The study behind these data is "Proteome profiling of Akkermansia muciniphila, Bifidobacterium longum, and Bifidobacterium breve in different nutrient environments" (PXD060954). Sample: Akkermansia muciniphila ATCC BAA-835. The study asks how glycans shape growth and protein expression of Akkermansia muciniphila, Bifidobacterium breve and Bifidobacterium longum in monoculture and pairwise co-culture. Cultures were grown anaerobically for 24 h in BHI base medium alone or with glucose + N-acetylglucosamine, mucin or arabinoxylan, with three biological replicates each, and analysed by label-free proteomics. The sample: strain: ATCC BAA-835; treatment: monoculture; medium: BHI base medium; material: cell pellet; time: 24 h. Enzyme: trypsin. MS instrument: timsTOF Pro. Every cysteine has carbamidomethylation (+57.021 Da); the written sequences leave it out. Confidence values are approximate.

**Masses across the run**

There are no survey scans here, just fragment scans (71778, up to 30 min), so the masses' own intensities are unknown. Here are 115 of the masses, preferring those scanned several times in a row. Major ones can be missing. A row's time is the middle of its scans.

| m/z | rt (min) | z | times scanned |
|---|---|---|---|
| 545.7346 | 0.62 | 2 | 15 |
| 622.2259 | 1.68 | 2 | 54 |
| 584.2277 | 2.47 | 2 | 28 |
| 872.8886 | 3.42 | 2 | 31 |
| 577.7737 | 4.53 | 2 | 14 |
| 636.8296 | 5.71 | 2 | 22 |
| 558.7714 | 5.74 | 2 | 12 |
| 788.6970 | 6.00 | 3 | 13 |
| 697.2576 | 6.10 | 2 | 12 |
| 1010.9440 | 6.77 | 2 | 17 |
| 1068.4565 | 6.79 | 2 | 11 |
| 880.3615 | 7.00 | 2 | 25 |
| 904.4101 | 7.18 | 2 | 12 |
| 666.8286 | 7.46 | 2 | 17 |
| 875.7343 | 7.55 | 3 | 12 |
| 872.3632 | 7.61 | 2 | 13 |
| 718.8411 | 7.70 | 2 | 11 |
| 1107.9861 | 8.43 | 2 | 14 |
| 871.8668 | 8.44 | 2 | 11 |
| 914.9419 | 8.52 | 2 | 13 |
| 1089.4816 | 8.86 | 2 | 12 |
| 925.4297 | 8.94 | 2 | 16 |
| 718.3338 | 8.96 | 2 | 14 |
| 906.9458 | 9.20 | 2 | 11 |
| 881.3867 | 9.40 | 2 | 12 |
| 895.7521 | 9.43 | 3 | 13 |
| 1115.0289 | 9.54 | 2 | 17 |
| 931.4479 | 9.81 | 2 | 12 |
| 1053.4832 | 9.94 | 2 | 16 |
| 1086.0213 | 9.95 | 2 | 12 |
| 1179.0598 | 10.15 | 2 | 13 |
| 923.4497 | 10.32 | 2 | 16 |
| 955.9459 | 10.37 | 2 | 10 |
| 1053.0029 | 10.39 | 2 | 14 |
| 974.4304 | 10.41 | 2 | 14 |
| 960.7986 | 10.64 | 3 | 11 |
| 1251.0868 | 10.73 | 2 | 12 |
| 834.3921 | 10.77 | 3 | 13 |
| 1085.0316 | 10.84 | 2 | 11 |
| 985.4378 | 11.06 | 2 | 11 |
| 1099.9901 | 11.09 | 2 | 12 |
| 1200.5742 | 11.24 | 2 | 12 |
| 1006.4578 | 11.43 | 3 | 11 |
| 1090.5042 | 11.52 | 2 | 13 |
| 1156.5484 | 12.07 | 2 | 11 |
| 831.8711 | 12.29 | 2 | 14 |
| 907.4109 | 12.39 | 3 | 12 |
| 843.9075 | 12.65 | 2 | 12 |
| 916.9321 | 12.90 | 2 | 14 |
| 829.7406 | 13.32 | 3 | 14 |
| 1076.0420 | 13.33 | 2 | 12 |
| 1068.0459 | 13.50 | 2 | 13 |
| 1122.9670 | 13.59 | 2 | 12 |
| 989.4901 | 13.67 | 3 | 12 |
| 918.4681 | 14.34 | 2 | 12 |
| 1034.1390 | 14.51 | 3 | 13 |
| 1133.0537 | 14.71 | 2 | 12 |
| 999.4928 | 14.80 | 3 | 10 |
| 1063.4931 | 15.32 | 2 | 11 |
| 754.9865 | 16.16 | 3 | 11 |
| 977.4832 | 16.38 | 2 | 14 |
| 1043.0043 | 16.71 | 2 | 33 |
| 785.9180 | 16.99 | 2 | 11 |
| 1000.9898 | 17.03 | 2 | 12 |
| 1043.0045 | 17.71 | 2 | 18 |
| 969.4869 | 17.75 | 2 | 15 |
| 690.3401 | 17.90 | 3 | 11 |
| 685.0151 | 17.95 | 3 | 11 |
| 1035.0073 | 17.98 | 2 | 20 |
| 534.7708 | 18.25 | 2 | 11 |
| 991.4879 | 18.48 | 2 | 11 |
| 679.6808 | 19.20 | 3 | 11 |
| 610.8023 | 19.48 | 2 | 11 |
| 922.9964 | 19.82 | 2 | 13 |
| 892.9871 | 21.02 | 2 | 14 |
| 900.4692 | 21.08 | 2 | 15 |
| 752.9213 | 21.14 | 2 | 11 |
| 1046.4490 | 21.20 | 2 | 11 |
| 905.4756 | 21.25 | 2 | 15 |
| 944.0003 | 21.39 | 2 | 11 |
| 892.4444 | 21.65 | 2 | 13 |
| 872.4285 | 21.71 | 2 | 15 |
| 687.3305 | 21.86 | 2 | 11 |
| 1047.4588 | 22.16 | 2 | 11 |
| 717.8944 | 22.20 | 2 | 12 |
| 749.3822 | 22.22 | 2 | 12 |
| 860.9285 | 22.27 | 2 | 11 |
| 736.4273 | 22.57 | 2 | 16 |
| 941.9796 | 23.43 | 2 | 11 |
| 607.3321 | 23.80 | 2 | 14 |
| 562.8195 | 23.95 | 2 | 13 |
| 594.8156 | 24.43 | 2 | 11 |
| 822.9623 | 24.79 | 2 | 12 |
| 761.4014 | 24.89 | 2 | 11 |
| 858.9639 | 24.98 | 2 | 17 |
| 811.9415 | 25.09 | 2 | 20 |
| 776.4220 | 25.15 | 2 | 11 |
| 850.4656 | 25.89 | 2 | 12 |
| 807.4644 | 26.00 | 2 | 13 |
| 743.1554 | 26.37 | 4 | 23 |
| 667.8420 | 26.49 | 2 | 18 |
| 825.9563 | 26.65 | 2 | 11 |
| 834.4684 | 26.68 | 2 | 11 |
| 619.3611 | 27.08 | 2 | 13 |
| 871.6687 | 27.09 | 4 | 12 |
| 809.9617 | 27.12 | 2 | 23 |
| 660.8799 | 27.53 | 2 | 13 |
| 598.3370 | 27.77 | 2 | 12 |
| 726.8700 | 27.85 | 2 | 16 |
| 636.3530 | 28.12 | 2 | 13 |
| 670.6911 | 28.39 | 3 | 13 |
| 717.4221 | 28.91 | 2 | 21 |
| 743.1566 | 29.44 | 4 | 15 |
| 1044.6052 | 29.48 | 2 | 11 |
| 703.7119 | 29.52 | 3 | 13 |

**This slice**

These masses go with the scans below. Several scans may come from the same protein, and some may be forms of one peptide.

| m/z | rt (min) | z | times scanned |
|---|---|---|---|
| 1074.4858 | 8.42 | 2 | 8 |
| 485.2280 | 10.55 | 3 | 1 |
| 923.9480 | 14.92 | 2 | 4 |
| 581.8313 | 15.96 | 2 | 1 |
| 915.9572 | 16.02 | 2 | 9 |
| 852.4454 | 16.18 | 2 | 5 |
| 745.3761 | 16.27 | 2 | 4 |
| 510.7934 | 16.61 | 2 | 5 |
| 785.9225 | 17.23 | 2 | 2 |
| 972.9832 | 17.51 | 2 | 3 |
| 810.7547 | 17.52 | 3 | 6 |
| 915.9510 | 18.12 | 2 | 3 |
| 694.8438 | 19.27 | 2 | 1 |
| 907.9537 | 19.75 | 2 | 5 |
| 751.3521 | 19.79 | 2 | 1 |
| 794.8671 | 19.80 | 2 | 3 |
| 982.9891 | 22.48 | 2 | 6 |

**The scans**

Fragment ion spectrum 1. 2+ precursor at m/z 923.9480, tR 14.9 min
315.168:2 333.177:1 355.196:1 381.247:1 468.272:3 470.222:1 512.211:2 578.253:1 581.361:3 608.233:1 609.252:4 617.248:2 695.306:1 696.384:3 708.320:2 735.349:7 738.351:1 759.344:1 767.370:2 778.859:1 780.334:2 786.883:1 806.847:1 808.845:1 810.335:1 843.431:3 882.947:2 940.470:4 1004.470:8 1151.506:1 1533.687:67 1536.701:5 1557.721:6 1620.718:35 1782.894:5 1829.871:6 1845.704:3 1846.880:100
Call: IISPGIDM[Oxidation]PGAAVEM[Oxidation]EGK
Match probability: 99%
Source protein: N-acetylglucosamine-6-phosphate deacetylase (Amuc_0948, B2UQP5)
Annotated peaks: [(315.168, "y3-H2O"), (333.177, "y3"), (355.196, "internal-ISPG"), (581.361, "b6"), (609.252, "y5"), (696.384, "b7"), (708.320, "y6"), (843.431, "b8"), (940.470, "b9"), (1004.470, "y10"), (1151.506, "y11"), (1533.687, "y15"), (1620.718, "y16"), (1846.880, "p")]

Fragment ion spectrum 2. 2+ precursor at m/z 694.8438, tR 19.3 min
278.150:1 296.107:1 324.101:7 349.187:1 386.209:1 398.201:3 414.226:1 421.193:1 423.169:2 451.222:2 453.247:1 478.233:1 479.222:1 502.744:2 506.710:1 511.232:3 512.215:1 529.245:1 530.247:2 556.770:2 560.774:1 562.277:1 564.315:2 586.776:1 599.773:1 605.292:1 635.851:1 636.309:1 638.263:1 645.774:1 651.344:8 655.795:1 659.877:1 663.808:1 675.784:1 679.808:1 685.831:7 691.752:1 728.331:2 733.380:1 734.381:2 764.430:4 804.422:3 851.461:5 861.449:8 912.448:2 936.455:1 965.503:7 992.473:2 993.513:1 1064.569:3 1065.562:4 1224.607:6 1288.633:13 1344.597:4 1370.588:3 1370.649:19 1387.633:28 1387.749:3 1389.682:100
Call: YCVNSLSLEFR with an M+1 precursor
Match probability: 90%
Source protein: peptide-methionine (R)-S-oxide reductase (Amuc_1329, B2UKN0)
Annotated peaks: [(296.107, "a2"), (324.101, "b2"), (423.169, "b3"), (564.315, "y4"), (651.344, "y5"), (685.831, "p-NH3++"), (764.430, "y6"), (851.461, "y7"), (965.503, "y8"), (1064.569, "y9"), (1224.607, "y10")]

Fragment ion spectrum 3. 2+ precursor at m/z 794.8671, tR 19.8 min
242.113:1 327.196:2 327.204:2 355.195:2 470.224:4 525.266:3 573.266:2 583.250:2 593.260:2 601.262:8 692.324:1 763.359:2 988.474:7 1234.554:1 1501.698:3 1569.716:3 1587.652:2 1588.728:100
Call: SPGIDMPGAAVEMEGK
Match probability: 99%
Source protein: N-acetylglucosamine-6-phosphate deacetylase (Amuc_0948, B2UQP5)
Annotated peaks: [(242.113, "b3"), (327.204, "a4"), (355.195, "b4"), (470.224, "b5"), (525.266, "internal-PGAAVE"), (573.266, "a6"), (583.250, "b6-H2O"), (593.260, "y5"), (601.262, "b6"), (692.324, "y6"), (763.359, "y7"), (988.474, "y10"), (1234.554, "y12"), (1501.698, "y15"), (1588.728, "p")]

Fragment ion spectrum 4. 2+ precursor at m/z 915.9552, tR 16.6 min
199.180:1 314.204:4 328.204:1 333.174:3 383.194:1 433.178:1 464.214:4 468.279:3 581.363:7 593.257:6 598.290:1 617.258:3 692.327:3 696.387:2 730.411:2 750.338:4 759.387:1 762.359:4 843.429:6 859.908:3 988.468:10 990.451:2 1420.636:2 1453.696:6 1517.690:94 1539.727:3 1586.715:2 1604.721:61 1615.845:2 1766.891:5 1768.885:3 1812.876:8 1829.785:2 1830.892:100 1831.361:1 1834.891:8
Compared with scan 1, this peptide measures about 15.99 Da lighter. The peaks in common include that scan's b6, b7, b8 and y3. Shifted by that mass: that scan's y5 to 593.257, y6 to 692.327, y10 to 988.468, y15 to 1517.690, y16 to 1604.721.
Call: IISPGIDM[Oxidation]PGAAVEMEGK
Match probability: 90%
Source protein: N-acetylglucosamine-6-phosphate deacetylase (Amuc_0948, B2UQP5)
Annotated peaks: [(199.180, "a2"), (314.204, "b3"), (333.174, "y3"), (383.194, "internal-PGID"), (464.214, "y4"), (468.279, "b5"), (581.363, "b6"), (593.257, "y5"), (617.258, "y12-NH3++"), (692.327, "y6"), (696.387, "b7"), (750.338, "y15-H2O++"), (843.429, "b8"), (988.468, "y10"), (1420.636, "y14"), (1453.696, "y15-CH4SO"), (1517.690, "y15"), (1586.715, "y16-H2O"), (1604.721, "y16"), (1830.892, "p")]

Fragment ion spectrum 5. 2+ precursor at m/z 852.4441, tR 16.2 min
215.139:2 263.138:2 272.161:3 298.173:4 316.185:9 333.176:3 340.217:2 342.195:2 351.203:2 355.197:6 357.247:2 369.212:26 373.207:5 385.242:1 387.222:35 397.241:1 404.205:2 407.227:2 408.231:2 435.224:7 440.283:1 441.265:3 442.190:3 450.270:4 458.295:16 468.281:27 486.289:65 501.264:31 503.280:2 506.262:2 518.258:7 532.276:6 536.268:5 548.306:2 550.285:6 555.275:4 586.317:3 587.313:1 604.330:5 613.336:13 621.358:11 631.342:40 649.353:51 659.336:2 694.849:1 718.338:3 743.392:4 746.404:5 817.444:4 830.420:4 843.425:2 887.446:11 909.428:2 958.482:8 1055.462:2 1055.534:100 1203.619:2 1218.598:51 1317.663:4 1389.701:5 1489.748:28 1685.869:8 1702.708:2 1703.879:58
Call: TITAVYPAGSELPAADK
Match probability: 99%
Source protein: N-acetylglucosamine-6-phosphate deacetylase (Amuc_0948, B2UQP5)
Annotated peaks: [(215.139, "b2"), (263.138, "internal-VY"), (272.161, "internal-TAV"), (298.173, "b3-H2O"), (316.185, "b3"), (333.176, "y3"), (369.212, "b4-H2O"), (385.242, "internal-ITAV"), (387.222, "b4"), (435.224, "y9-H2O++"), (442.190, "internal-PAGSE"), (458.295, "a5"), (468.281, "b5-H2O"), (486.289, "b5"), (501.264, "y5"), (555.275, "internal-PAGSEL"), (621.358, "a6"), (631.342, "b6-H2O"), (649.353, "b6"), (659.336, "y13++"), (694.849, "y14++"), (743.392, "y7"), (746.404, "b7"), (817.444, "b8"), (830.420, "y8"), (887.446, "y9"), (958.482, "y10"), (1055.534, "y11"), (1203.619, "b12"), (1218.598, "y12"), (1317.663, "y13"), (1489.748, "y15"), (1703.879, "p")]

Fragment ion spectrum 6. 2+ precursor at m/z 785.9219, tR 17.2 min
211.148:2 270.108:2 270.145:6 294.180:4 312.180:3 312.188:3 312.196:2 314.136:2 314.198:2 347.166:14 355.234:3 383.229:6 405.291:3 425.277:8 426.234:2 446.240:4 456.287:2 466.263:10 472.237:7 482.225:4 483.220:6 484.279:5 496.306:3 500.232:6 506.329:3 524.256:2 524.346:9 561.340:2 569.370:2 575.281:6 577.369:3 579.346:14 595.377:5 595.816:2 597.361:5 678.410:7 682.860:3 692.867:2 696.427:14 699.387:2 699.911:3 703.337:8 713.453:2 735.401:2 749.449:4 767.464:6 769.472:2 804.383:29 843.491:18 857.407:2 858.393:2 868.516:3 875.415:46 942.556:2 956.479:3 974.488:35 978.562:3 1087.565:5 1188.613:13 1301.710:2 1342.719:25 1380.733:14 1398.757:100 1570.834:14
Call: ALVEALIDAEGNLSR
Match probability: 25%
Other candidates: other (confidence 75%)
Source protein: Uncharacterized protein (Amuc_1138, B2UR79), if the peptide is right
Annotated peaks: [(466.263, "b5-H2O"), (484.279, "b5"), (569.370, "a6"), (579.346, "b6-H2O"), (597.361, "b6"), (956.479, "y9-H2O"), (974.488, "y9"), (1087.565, "y10"), (1570.834, "p")]
Another precursor seems to contribute: TAPITLVATQEVNGR [z=2] - b3 270.145, b4 383.229, b7 696.427, b8 767.464, b9 868.516

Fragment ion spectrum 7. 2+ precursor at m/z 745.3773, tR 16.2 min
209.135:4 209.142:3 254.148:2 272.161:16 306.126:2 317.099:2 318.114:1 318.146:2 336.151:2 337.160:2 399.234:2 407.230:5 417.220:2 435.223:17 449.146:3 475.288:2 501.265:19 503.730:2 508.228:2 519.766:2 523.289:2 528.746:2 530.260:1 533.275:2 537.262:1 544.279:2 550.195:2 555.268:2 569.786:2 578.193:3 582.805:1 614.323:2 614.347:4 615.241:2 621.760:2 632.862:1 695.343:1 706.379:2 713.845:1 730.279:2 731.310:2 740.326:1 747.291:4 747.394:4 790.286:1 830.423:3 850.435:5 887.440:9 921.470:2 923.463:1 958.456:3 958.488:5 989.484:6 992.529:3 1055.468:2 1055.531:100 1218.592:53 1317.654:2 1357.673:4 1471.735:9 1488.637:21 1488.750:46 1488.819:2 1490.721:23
Against scan 5, this peptide measures about 214.13 Da lighter. Recurring here: that scan's y5, y8, y9, y10, y11, y12 and y13. Moved by the same mass: scan 5's b5 to 272.161 (b3 here), b6 to 435.223 (b4 here), b12 to 989.484 (b10 here).
Call: TAVYPAGSELPAADK
Match probability: 99%
Source protein: N-acetylglucosamine-6-phosphate deacetylase (Amuc_0948, B2UQP5)
Annotated peaks: [(254.148, "b3-H2O"), (272.161, "b3"), (435.223, "b4"), (501.265, "y5"), (614.347, "y6"), (830.423, "y8"), (887.440, "y9"), (958.488, "y10"), (989.484, "b10"), (1055.531, "y11"), (1218.592, "y12"), (1317.654, "y13")]

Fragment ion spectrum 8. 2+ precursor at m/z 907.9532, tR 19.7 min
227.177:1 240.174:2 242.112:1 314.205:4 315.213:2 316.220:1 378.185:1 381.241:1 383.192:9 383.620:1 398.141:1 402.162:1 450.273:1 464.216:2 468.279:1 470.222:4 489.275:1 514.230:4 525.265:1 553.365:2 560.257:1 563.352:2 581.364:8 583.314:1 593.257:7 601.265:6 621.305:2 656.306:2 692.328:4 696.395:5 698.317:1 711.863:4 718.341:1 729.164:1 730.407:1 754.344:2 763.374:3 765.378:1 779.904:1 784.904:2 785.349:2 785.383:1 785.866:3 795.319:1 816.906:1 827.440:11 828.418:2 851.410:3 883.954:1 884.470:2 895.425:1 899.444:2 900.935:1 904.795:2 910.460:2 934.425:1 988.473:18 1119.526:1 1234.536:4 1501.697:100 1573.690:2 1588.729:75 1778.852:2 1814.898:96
Compared with scan 4, the neutral mass is about 16.00 Da lighter. Shared peaks include that scan's b3, b5, b6, b7, y4, y5, y6 and y10. Moved by the same mass: scan 4's b8 to 827.440, y15 to 1501.697, y16 to 1588.729.
Call: IISPGIDMPGAAVEMEGK
Match probability: 99%
Source protein: N-acetylglucosamine-6-phosphate deacetylase (Amuc_0948, B2UQP5)
Annotated peaks: [(227.177, "b2"), (242.112, "internal-SPG"), (314.205, "b3"), (383.192, "internal-PGID"), (450.273, "b5-H2O"), (464.216, "y4"), (468.279, "b5"), (514.230, "internal-PGIDM"), (525.265, "internal-PGAAVE"), (553.365, "a6"), (560.257, "y11++"), (563.352, "b6-H2O"), (581.364, "b6"), (593.257, "y5"), (692.328, "y6"), (696.395, "b7"), (763.374, "y7"), (785.866, "y16-H2O++"), (827.440, "b8"), (851.410, "y17++"), (899.444, "p-NH3++"), (988.473, "y10"), (1119.526, "y11"), (1234.536, "y12"), (1501.697, "y15"), (1588.729, "y16"), (1814.898, "p")]

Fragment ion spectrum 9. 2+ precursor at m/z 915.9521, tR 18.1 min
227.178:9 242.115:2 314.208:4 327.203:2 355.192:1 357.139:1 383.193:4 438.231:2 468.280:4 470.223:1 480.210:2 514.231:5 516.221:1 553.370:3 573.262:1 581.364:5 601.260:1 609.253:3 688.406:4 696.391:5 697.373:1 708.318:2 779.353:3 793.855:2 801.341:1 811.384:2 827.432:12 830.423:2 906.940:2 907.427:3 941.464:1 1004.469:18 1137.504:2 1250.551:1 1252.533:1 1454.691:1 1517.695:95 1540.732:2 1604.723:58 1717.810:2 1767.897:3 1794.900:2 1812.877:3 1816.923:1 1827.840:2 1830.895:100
The same precursor as scan 4, but 2 min later. A modification may sit on another residue here, which would move the fragments between the two sites. Shared peaks include scan 4's b3, b5, b6, b7, y15 and y16.
Call: IISPGIDMPGAAVEM[Oxidation]EGK
Match probability: 99%
Source protein: N-acetylglucosamine-6-phosphate deacetylase (Amuc_0948, B2UQP5)
Annotated peaks: [(314.208, "b3"), (383.193, "internal-PGID"), (468.280, "b5"), (480.210, "y4"), (514.231, "internal-PGIDM"), (553.370, "a6"), (581.364, "b6"), (609.253, "y5"), (696.391, "b7"), (708.318, "y6"), (779.353, "y7"), (793.855, "y16-H2O++"), (827.432, "b8"), (906.940, "p-H2O++"), (1004.469, "y10"), (1517.695, "y15"), (1540.732, "y16-CH4SO"), (1604.723, "y16"), (1717.810, "y17"), (1830.895, "p")]

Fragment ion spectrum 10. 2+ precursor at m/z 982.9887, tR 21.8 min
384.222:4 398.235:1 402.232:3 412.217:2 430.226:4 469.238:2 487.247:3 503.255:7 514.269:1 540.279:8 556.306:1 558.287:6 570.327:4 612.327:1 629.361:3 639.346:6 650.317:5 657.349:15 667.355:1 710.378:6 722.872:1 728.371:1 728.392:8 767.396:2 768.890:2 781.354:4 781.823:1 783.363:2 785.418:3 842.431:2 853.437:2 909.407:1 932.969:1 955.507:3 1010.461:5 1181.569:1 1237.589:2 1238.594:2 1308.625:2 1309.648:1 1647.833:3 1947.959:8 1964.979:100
Call: unidentified

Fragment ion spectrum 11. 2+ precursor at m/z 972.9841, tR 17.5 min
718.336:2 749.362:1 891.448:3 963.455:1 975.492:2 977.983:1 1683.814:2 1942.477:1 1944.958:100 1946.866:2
Call: YPAGSELPAADKVVDAEGR
Match probability: 60%
Other candidates: other (confidence 40%)
Source protein: N-acetylglucosamine-6-phosphate deacetylase (Amuc_0948, B2UQP5), if the peptide is right
Annotated peaks: [(718.336, "b7"), (891.448, "y18++"), (1944.958, "p")]

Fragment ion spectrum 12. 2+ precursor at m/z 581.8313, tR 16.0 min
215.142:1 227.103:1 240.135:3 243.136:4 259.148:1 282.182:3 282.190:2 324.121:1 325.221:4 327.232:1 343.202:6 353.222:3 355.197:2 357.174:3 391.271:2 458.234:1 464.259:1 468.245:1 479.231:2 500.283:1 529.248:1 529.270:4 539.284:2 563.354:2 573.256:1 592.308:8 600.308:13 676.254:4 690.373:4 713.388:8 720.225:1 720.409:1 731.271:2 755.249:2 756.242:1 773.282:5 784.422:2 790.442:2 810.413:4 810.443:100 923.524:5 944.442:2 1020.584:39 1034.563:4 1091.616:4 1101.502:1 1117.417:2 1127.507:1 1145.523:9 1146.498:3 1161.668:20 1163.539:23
Call: AAPLPIAADAPR
Match probability: 99%
Source protein: peptide-methionine (R)-S-oxide reductase (Amuc_1329, B2UKN0)
Annotated peaks: [(240.135, "b3"), (282.182, "internal-APL"), (325.221, "a4"), (353.222, "b4"), (458.234, "y4"), (468.245, "internal-PIAAD"), (529.270, "y5"), (539.284, "internal-PIAADA"), (563.354, "b6"), (600.308, "y6"), (713.388, "y7"), (810.443, "y8"), (923.524, "y9"), (1020.584, "y10"), (1091.616, "y11")]
Another precursor seems to contribute: LENPEKPFVVIM[Oxidation]GGAK [z=3] - b3 357.174, y6 592.308, y8 790.442, y10 1034.563

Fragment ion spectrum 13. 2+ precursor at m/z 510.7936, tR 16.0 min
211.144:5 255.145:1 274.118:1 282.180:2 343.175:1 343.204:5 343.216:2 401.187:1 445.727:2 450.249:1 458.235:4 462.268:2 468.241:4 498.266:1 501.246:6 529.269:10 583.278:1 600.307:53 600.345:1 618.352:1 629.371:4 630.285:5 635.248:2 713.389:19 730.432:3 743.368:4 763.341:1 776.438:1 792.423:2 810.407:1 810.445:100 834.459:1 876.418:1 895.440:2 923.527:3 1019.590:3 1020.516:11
Relative to scan 12, the neutral mass is about 142.08 Da lighter. Shared peaks include scan 12's y4, y5, y6, y7, y8 and y9. Moved by the same mass: scan 12's b4 to 211.144 (b2 here).
Call: PLPIAADAPR
Match probability: 99%
Source protein: peptide-methionine (R)-S-oxide reductase (Amuc_1329, B2UKN0)
Annotated peaks: [(211.144, "b2"), (255.145, "y2-NH3"), (282.180, "internal-PIA"), (343.204, "y3"), (458.235, "y4"), (462.268, "y9++"), (468.241, "internal-PIAAD"), (529.269, "y5"), (583.278, "y6-NH3"), (600.307, "y6"), (713.389, "y7"), (792.423, "y8-H2O"), (810.445, "y8"), (923.527, "y9")]

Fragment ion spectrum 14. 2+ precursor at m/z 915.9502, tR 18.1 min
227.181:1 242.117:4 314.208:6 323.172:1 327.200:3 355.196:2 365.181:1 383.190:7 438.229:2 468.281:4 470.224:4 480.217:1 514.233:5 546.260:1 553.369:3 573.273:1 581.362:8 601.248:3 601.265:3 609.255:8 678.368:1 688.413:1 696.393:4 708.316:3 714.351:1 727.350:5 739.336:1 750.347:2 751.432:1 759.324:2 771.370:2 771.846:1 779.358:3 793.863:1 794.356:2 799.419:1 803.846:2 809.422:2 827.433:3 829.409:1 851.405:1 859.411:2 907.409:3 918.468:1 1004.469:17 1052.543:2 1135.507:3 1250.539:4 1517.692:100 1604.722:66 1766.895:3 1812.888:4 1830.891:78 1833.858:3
The same precursor as scan 9 and at about the same time. The peaks in common include that scan's b8, y4, y5, y6, y7, y10, y15 and y16.
Call: IISPGIDMPGAAVEM[Oxidation]EGK
Match probability: 99%
Source protein: N-acetylglucosamine-6-phosphate deacetylase (Amuc_0948, B2UQP5)
Annotated peaks: [(314.208, "b3"), (355.196, "internal-ISPG"), (383.190, "internal-PGID"), (468.281, "b5"), (480.217, "y4"), (514.233, "internal-PGIDM"), (553.369, "a6"), (581.362, "b6"), (609.255, "y5"), (696.393, "b7"), (708.316, "y6"), (750.347, "y15-H2O++"), (779.358, "y7"), (793.863, "y16-H2O++"), (794.356, "y16-NH3++"), (809.422, "b8-H2O"), (827.433, "b8"), (859.411, "y17++"), (907.409, "y9"), (1004.469, "y10"), (1052.543, "b11"), (1135.507, "y11"), (1250.539, "y12"), (1517.692, "y15"), (1604.722, "y16"), (1830.891, "p")]

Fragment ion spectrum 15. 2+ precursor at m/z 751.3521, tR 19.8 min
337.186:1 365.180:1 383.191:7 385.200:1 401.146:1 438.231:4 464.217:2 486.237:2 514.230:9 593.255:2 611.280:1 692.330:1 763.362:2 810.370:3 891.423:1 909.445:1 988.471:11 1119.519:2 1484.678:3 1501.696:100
Relative to scan 3, the neutral mass is about 87.03 Da lighter. Shared peaks include that scan's y5, y6, y7 and y10. Moved by the same mass: scan 3's b5 to 383.191 (b4 here), b6 to 514.230 (b5 here).
Call: PGIDMPGAAVEMEGK
Match probability: 99%
Source protein: N-acetylglucosamine-6-phosphate deacetylase (Amuc_0948, B2UQP5)
Annotated peaks: [(365.180, "b4-H2O"), (383.191, "b4"), (401.146, "internal-DMPG"), (464.217, "y4"), (486.237, "y10-NH3++"), (514.230, "b5"), (593.255, "y5"), (611.280, "b6"), (692.330, "y6"), (763.362, "y7"), (810.370, "b9"), (891.423, "y9"), (909.445, "b10"), (988.471, "y10"), (1119.519, "y11"), (1501.696, "p")]

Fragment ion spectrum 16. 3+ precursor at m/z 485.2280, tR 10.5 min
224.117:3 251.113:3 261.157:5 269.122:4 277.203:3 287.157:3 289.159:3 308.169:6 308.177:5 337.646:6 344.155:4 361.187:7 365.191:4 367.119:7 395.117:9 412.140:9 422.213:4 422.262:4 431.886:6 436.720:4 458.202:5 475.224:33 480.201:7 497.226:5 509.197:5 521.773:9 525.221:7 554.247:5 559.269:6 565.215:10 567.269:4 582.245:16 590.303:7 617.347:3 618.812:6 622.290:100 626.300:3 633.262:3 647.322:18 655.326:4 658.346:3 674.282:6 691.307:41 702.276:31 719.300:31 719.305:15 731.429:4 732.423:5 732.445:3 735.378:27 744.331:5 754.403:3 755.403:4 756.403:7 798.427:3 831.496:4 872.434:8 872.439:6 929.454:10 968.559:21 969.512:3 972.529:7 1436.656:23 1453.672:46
Call: CGGHLGHIFNGER
Match probability: 99%
Source protein: peptide-methionine (R)-S-oxide reductase (Amuc_1329, B2UKN0)
Annotated peaks: [(261.157, "internal-IF"), (308.169, "internal-GHL"), (344.155, "y3-NH3"), (361.187, "y3"), (365.191, "internal-GGHL"), (412.140, "b4"), (431.886, "y12+++"), (436.720, "y7++"), (458.202, "y4-NH3"), (475.224, "y4"), (497.226, "a5"), (521.773, "y9++"), (525.221, "b5"), (554.247, "a6"), (582.245, "b6"), (590.303, "y10++"), (618.812, "y11++"), (622.290, "y5"), (647.322, "y12++"), (691.307, "a7"), (719.305, "b7"), (735.378, "y6"), (872.439, "y7"), (929.454, "y8"), (1453.672, "p")]

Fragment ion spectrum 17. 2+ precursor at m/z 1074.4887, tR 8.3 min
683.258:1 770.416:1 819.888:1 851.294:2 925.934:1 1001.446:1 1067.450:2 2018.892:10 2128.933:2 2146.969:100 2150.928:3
Call: no confident match

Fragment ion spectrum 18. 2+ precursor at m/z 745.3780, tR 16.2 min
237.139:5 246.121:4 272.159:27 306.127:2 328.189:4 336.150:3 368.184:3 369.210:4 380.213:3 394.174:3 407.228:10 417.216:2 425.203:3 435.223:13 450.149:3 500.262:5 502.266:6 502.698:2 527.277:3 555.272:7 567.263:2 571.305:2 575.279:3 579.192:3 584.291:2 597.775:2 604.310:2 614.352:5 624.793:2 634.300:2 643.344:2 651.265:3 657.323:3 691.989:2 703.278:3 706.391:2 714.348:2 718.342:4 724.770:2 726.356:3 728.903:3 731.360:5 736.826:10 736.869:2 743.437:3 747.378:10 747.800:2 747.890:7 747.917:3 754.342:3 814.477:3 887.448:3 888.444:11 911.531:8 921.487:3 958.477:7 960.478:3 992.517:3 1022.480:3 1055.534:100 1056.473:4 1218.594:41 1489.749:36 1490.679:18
Same precursor as scan 7 and at about the same time. Recurring here: that scan's b3, b4, y6, y9, y10, y11 and y12.
Call: TAVYPAGSELPAADK
Match probability: 90%
Source protein: N-acetylglucosamine-6-phosphate deacetylase (Amuc_0948, B2UQP5)
Annotated peaks: [(272.159, "b3"), (407.228, "a4"), (417.216, "b4-H2O"), (435.223, "b4"), (555.272, "internal-PAGSEL"), (614.352, "y6"), (726.356, "y7-NH3"), (736.869, "p-NH3++"), (747.378, "b8"), (887.448, "y9"), (958.477, "y10"), (1055.534, "y11"), (1218.594, "y12"), (1489.749, "p")]

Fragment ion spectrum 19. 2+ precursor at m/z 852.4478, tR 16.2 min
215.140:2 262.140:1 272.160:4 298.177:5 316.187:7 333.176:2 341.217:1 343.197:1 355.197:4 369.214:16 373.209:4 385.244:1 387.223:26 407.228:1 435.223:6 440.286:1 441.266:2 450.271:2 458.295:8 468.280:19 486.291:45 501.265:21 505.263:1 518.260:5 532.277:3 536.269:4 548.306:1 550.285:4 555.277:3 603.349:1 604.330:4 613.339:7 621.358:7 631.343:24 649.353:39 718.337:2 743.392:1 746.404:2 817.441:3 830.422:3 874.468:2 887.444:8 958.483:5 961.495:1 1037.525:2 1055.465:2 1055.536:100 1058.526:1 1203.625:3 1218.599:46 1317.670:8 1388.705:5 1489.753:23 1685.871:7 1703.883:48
The same precursor as scan 5 and at about the same time. Shared peaks include scan 5's y7, y8, y9, y10, y11, y12, y13 and y15.
Call: TITAVYPAGSELPAADK
Match probability: 99%
Source protein: N-acetylglucosamine-6-phosphate deacetylase (Amuc_0948, B2UQP5)
Annotated peaks: [(215.140, "b2"), (262.140, "y2"), (272.160, "internal-TAV"), (298.177, "b3-H2O"), (316.187, "b3"), (333.176, "y3"), (369.214, "b4-H2O"), (385.244, "internal-ITAV"), (387.223, "b4"), (435.223, "y9-H2O++"), (458.295, "a5"), (468.280, "b5-H2O"), (486.291, "b5"), (501.265, "y5"), (555.277, "internal-PAGSEL"), (621.358, "a6"), (631.343, "b6-H2O"), (649.353, "b6"), (743.392, "y7"), (746.404, "b7"), (817.441, "b8"), (830.422, "y8"), (874.468, "b9"), (887.444, "y9"), (958.483, "y10"), (961.495, "b10"), (1037.525, "y11-H2O"), (1055.536, "y11"), (1203.625, "b12"), (1218.599, "y12"), (1317.670, "y13"), (1388.705, "y14"), (1489.753, "y15"), (1703.883, "p")]

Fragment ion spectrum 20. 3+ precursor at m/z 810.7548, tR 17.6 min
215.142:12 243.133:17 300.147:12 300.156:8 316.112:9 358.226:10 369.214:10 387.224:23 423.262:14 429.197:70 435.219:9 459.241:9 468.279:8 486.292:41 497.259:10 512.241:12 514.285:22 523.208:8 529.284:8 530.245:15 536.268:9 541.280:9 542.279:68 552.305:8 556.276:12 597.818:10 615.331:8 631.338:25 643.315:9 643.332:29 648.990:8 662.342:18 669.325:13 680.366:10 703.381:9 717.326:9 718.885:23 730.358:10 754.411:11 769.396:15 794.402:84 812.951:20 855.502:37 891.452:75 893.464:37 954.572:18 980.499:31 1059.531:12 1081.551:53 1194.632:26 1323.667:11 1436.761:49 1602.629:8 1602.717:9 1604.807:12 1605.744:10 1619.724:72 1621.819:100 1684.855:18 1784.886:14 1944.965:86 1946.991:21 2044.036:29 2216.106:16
Against scan 19, this peptide measures about 726.36 Da heavier. Recurring here: that scan's b2, b4 and b5. Shifted by that mass: that scan's y3 to 1059.531 (y10 here), y10 to 1684.855 (y17 here), y12 to 1944.965 (y19 here), y13 to 2044.036 (y20 here), y15 to 2216.106 (y22 here).
Call: TITAVYPAGSELPAADKVVDAEGR
Match probability: 90%
Source protein: N-acetylglucosamine-6-phosphate deacetylase (Amuc_0948, B2UQP5)
Annotated peaks: [(215.142, "b2"), (316.112, "internal-DAE"), (369.214, "b4-H2O"), (387.224, "b4"), (468.279, "b5-H2O"), (486.292, "b5"), (631.338, "b6-H2O"), (662.342, "y13-NH3++"), (891.452, "y18++"), (1059.531, "y10"), (1323.667, "y13-NH3"), (1684.855, "y17"), (1944.965, "y19"), (2044.036, "y20"), (2216.106, "y22")]

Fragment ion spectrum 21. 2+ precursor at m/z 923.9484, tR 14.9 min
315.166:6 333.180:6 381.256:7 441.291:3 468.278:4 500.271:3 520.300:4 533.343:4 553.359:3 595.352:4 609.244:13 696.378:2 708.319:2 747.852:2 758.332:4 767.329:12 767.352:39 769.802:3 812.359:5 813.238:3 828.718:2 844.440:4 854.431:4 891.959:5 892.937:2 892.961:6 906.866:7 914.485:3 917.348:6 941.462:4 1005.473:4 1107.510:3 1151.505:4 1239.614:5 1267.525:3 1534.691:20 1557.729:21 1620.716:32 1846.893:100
Same precursor as scan 1 and at about the same time. Recurring here: scan 1's y3, y5, y6, y11 and y16.
Call: IISPGIDM[Oxidation]PGAAVEM[Oxidation]EGK
Match probability: 90%
Source protein: N-acetylglucosamine-6-phosphate deacetylase (Amuc_0948, B2UQP5)
Annotated peaks: [(315.166, "y3-H2O"), (333.180, "y3"), (468.278, "b5"), (609.244, "y5"), (708.319, "y6"), (758.332, "y15-H2O++"), (767.352, "y15++"), (1151.505, "y11"), (1620.716, "y16"), (1846.893, "p")]

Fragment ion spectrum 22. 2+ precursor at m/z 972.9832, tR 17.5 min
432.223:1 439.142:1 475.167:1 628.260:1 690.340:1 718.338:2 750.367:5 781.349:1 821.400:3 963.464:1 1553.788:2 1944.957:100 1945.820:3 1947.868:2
Call: YPAGSELPAADKVVDAEGR
Match probability: 60%
Other candidates: other (confidence 40%)
Source protein: N-acetylglucosamine-6-phosphate deacetylase (Amuc_0948, B2UQP5), if the peptide is right
Annotated peaks: [(432.223, "y4"), (718.338, "b7"), (1944.957, "p")]

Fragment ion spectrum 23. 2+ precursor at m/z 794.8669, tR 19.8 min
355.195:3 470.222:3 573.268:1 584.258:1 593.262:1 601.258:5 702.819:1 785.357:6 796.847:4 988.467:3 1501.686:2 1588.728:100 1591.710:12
The same precursor as scan 3 and at about the same time. The peaks in common include that scan's b4, b5, b6, y5, y10 and y15.
Call: SPGIDMPGAAVEMEGK
Match probability: 90%
Source protein: N-acetylglucosamine-6-phosphate deacetylase (Amuc_0948, B2UQP5)
Annotated peaks: [(355.195, "b4"), (470.222, "b5"), (573.268, "a6"), (593.262, "y5"), (601.258, "b6"), (702.819, "y14++"), (988.467, "y10"), (1501.686, "y15"), (1588.728, "p")]

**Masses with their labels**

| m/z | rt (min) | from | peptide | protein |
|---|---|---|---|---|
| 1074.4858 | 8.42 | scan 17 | unassigned | - |
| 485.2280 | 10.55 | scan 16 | CGGHLGHIFNGER | peptide-methionine (R)-S-oxide reductase (B2UKN0) |
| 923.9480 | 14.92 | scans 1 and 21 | IISPGIDM[Oxidation]PGAAVEM[Oxidation]EGK | N-acetylglucosamine-6-phosphate deacetylase (B2UQP5) |
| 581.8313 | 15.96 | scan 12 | AAPLPIAADAPR | peptide-methionine (R)-S-oxide reductase (B2UKN0) |
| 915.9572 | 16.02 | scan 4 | IISPGIDM[Oxidation]PGAAVEMEGK | N-acetylglucosamine-6-phosphate deacetylase (B2UQP5) |
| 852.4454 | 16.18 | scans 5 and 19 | TITAVYPAGSELPAADK | N-acetylglucosamine-6-phosphate deacetylase (B2UQP5) |
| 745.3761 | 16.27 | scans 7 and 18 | TAVYPAGSELPAADK | N-acetylglucosamine-6-phosphate deacetylase (B2UQP5) |
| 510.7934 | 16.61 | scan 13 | PLPIAADAPR | peptide-methionine (R)-S-oxide reductase (B2UKN0) |
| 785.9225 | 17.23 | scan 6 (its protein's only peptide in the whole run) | ALVEALIDAEGNLSR (only a guess) | Uncharacterized protein (B2UR79), if the peptide is right (rests on one peptide) |
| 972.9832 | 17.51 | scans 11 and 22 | YPAGSELPAADKVVDAEGR (uncertain) | N-acetylglucosamine-6-phosphate deacetylase (B2UQP5), if the peptide is right |
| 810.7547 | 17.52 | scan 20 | TITAVYPAGSELPAADKVVDAEGR | N-acetylglucosamine-6-phosphate deacetylase (B2UQP5) |
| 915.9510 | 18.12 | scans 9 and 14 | IISPGIDMPGAAVEM[Oxidation]EGK | N-acetylglucosamine-6-phosphate deacetylase (B2UQP5) |
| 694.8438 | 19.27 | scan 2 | YCVNSLSLEFR with an M+1 precursor | peptide-methionine (R)-S-oxide reductase (B2UKN0) |
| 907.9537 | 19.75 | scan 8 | IISPGIDMPGAAVEMEGK | N-acetylglucosamine-6-phosphate deacetylase (B2UQP5) |
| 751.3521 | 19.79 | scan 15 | PGIDMPGAAVEMEGK | N-acetylglucosamine-6-phosphate deacetylase (B2UQP5) |
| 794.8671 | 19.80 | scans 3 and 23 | SPGIDMPGAAVEMEGK | N-acetylglucosamine-6-phosphate deacetylase (B2UQP5) |
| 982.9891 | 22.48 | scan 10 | unassigned | - |

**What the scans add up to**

- Scans 1, 3, 4, 5, 7, 8, 9, 14, 15, 18, 19, 20, 21 and 23: 6 peptides of N-acetylglucosamine-6-phosphate deacetylase (Amuc_0948, B2UQP5). These scans cover residues 10-51 of its 382 residues. Scans 11 and 22 may belong here too.
- Scans 2, 12, 13 and 16: 4 peptides of peptide-methionine (R)-S-oxide reductase (Amuc_1329, B2UKN0). These scans cover residues 106-118 and 126-148 of its 148 residues.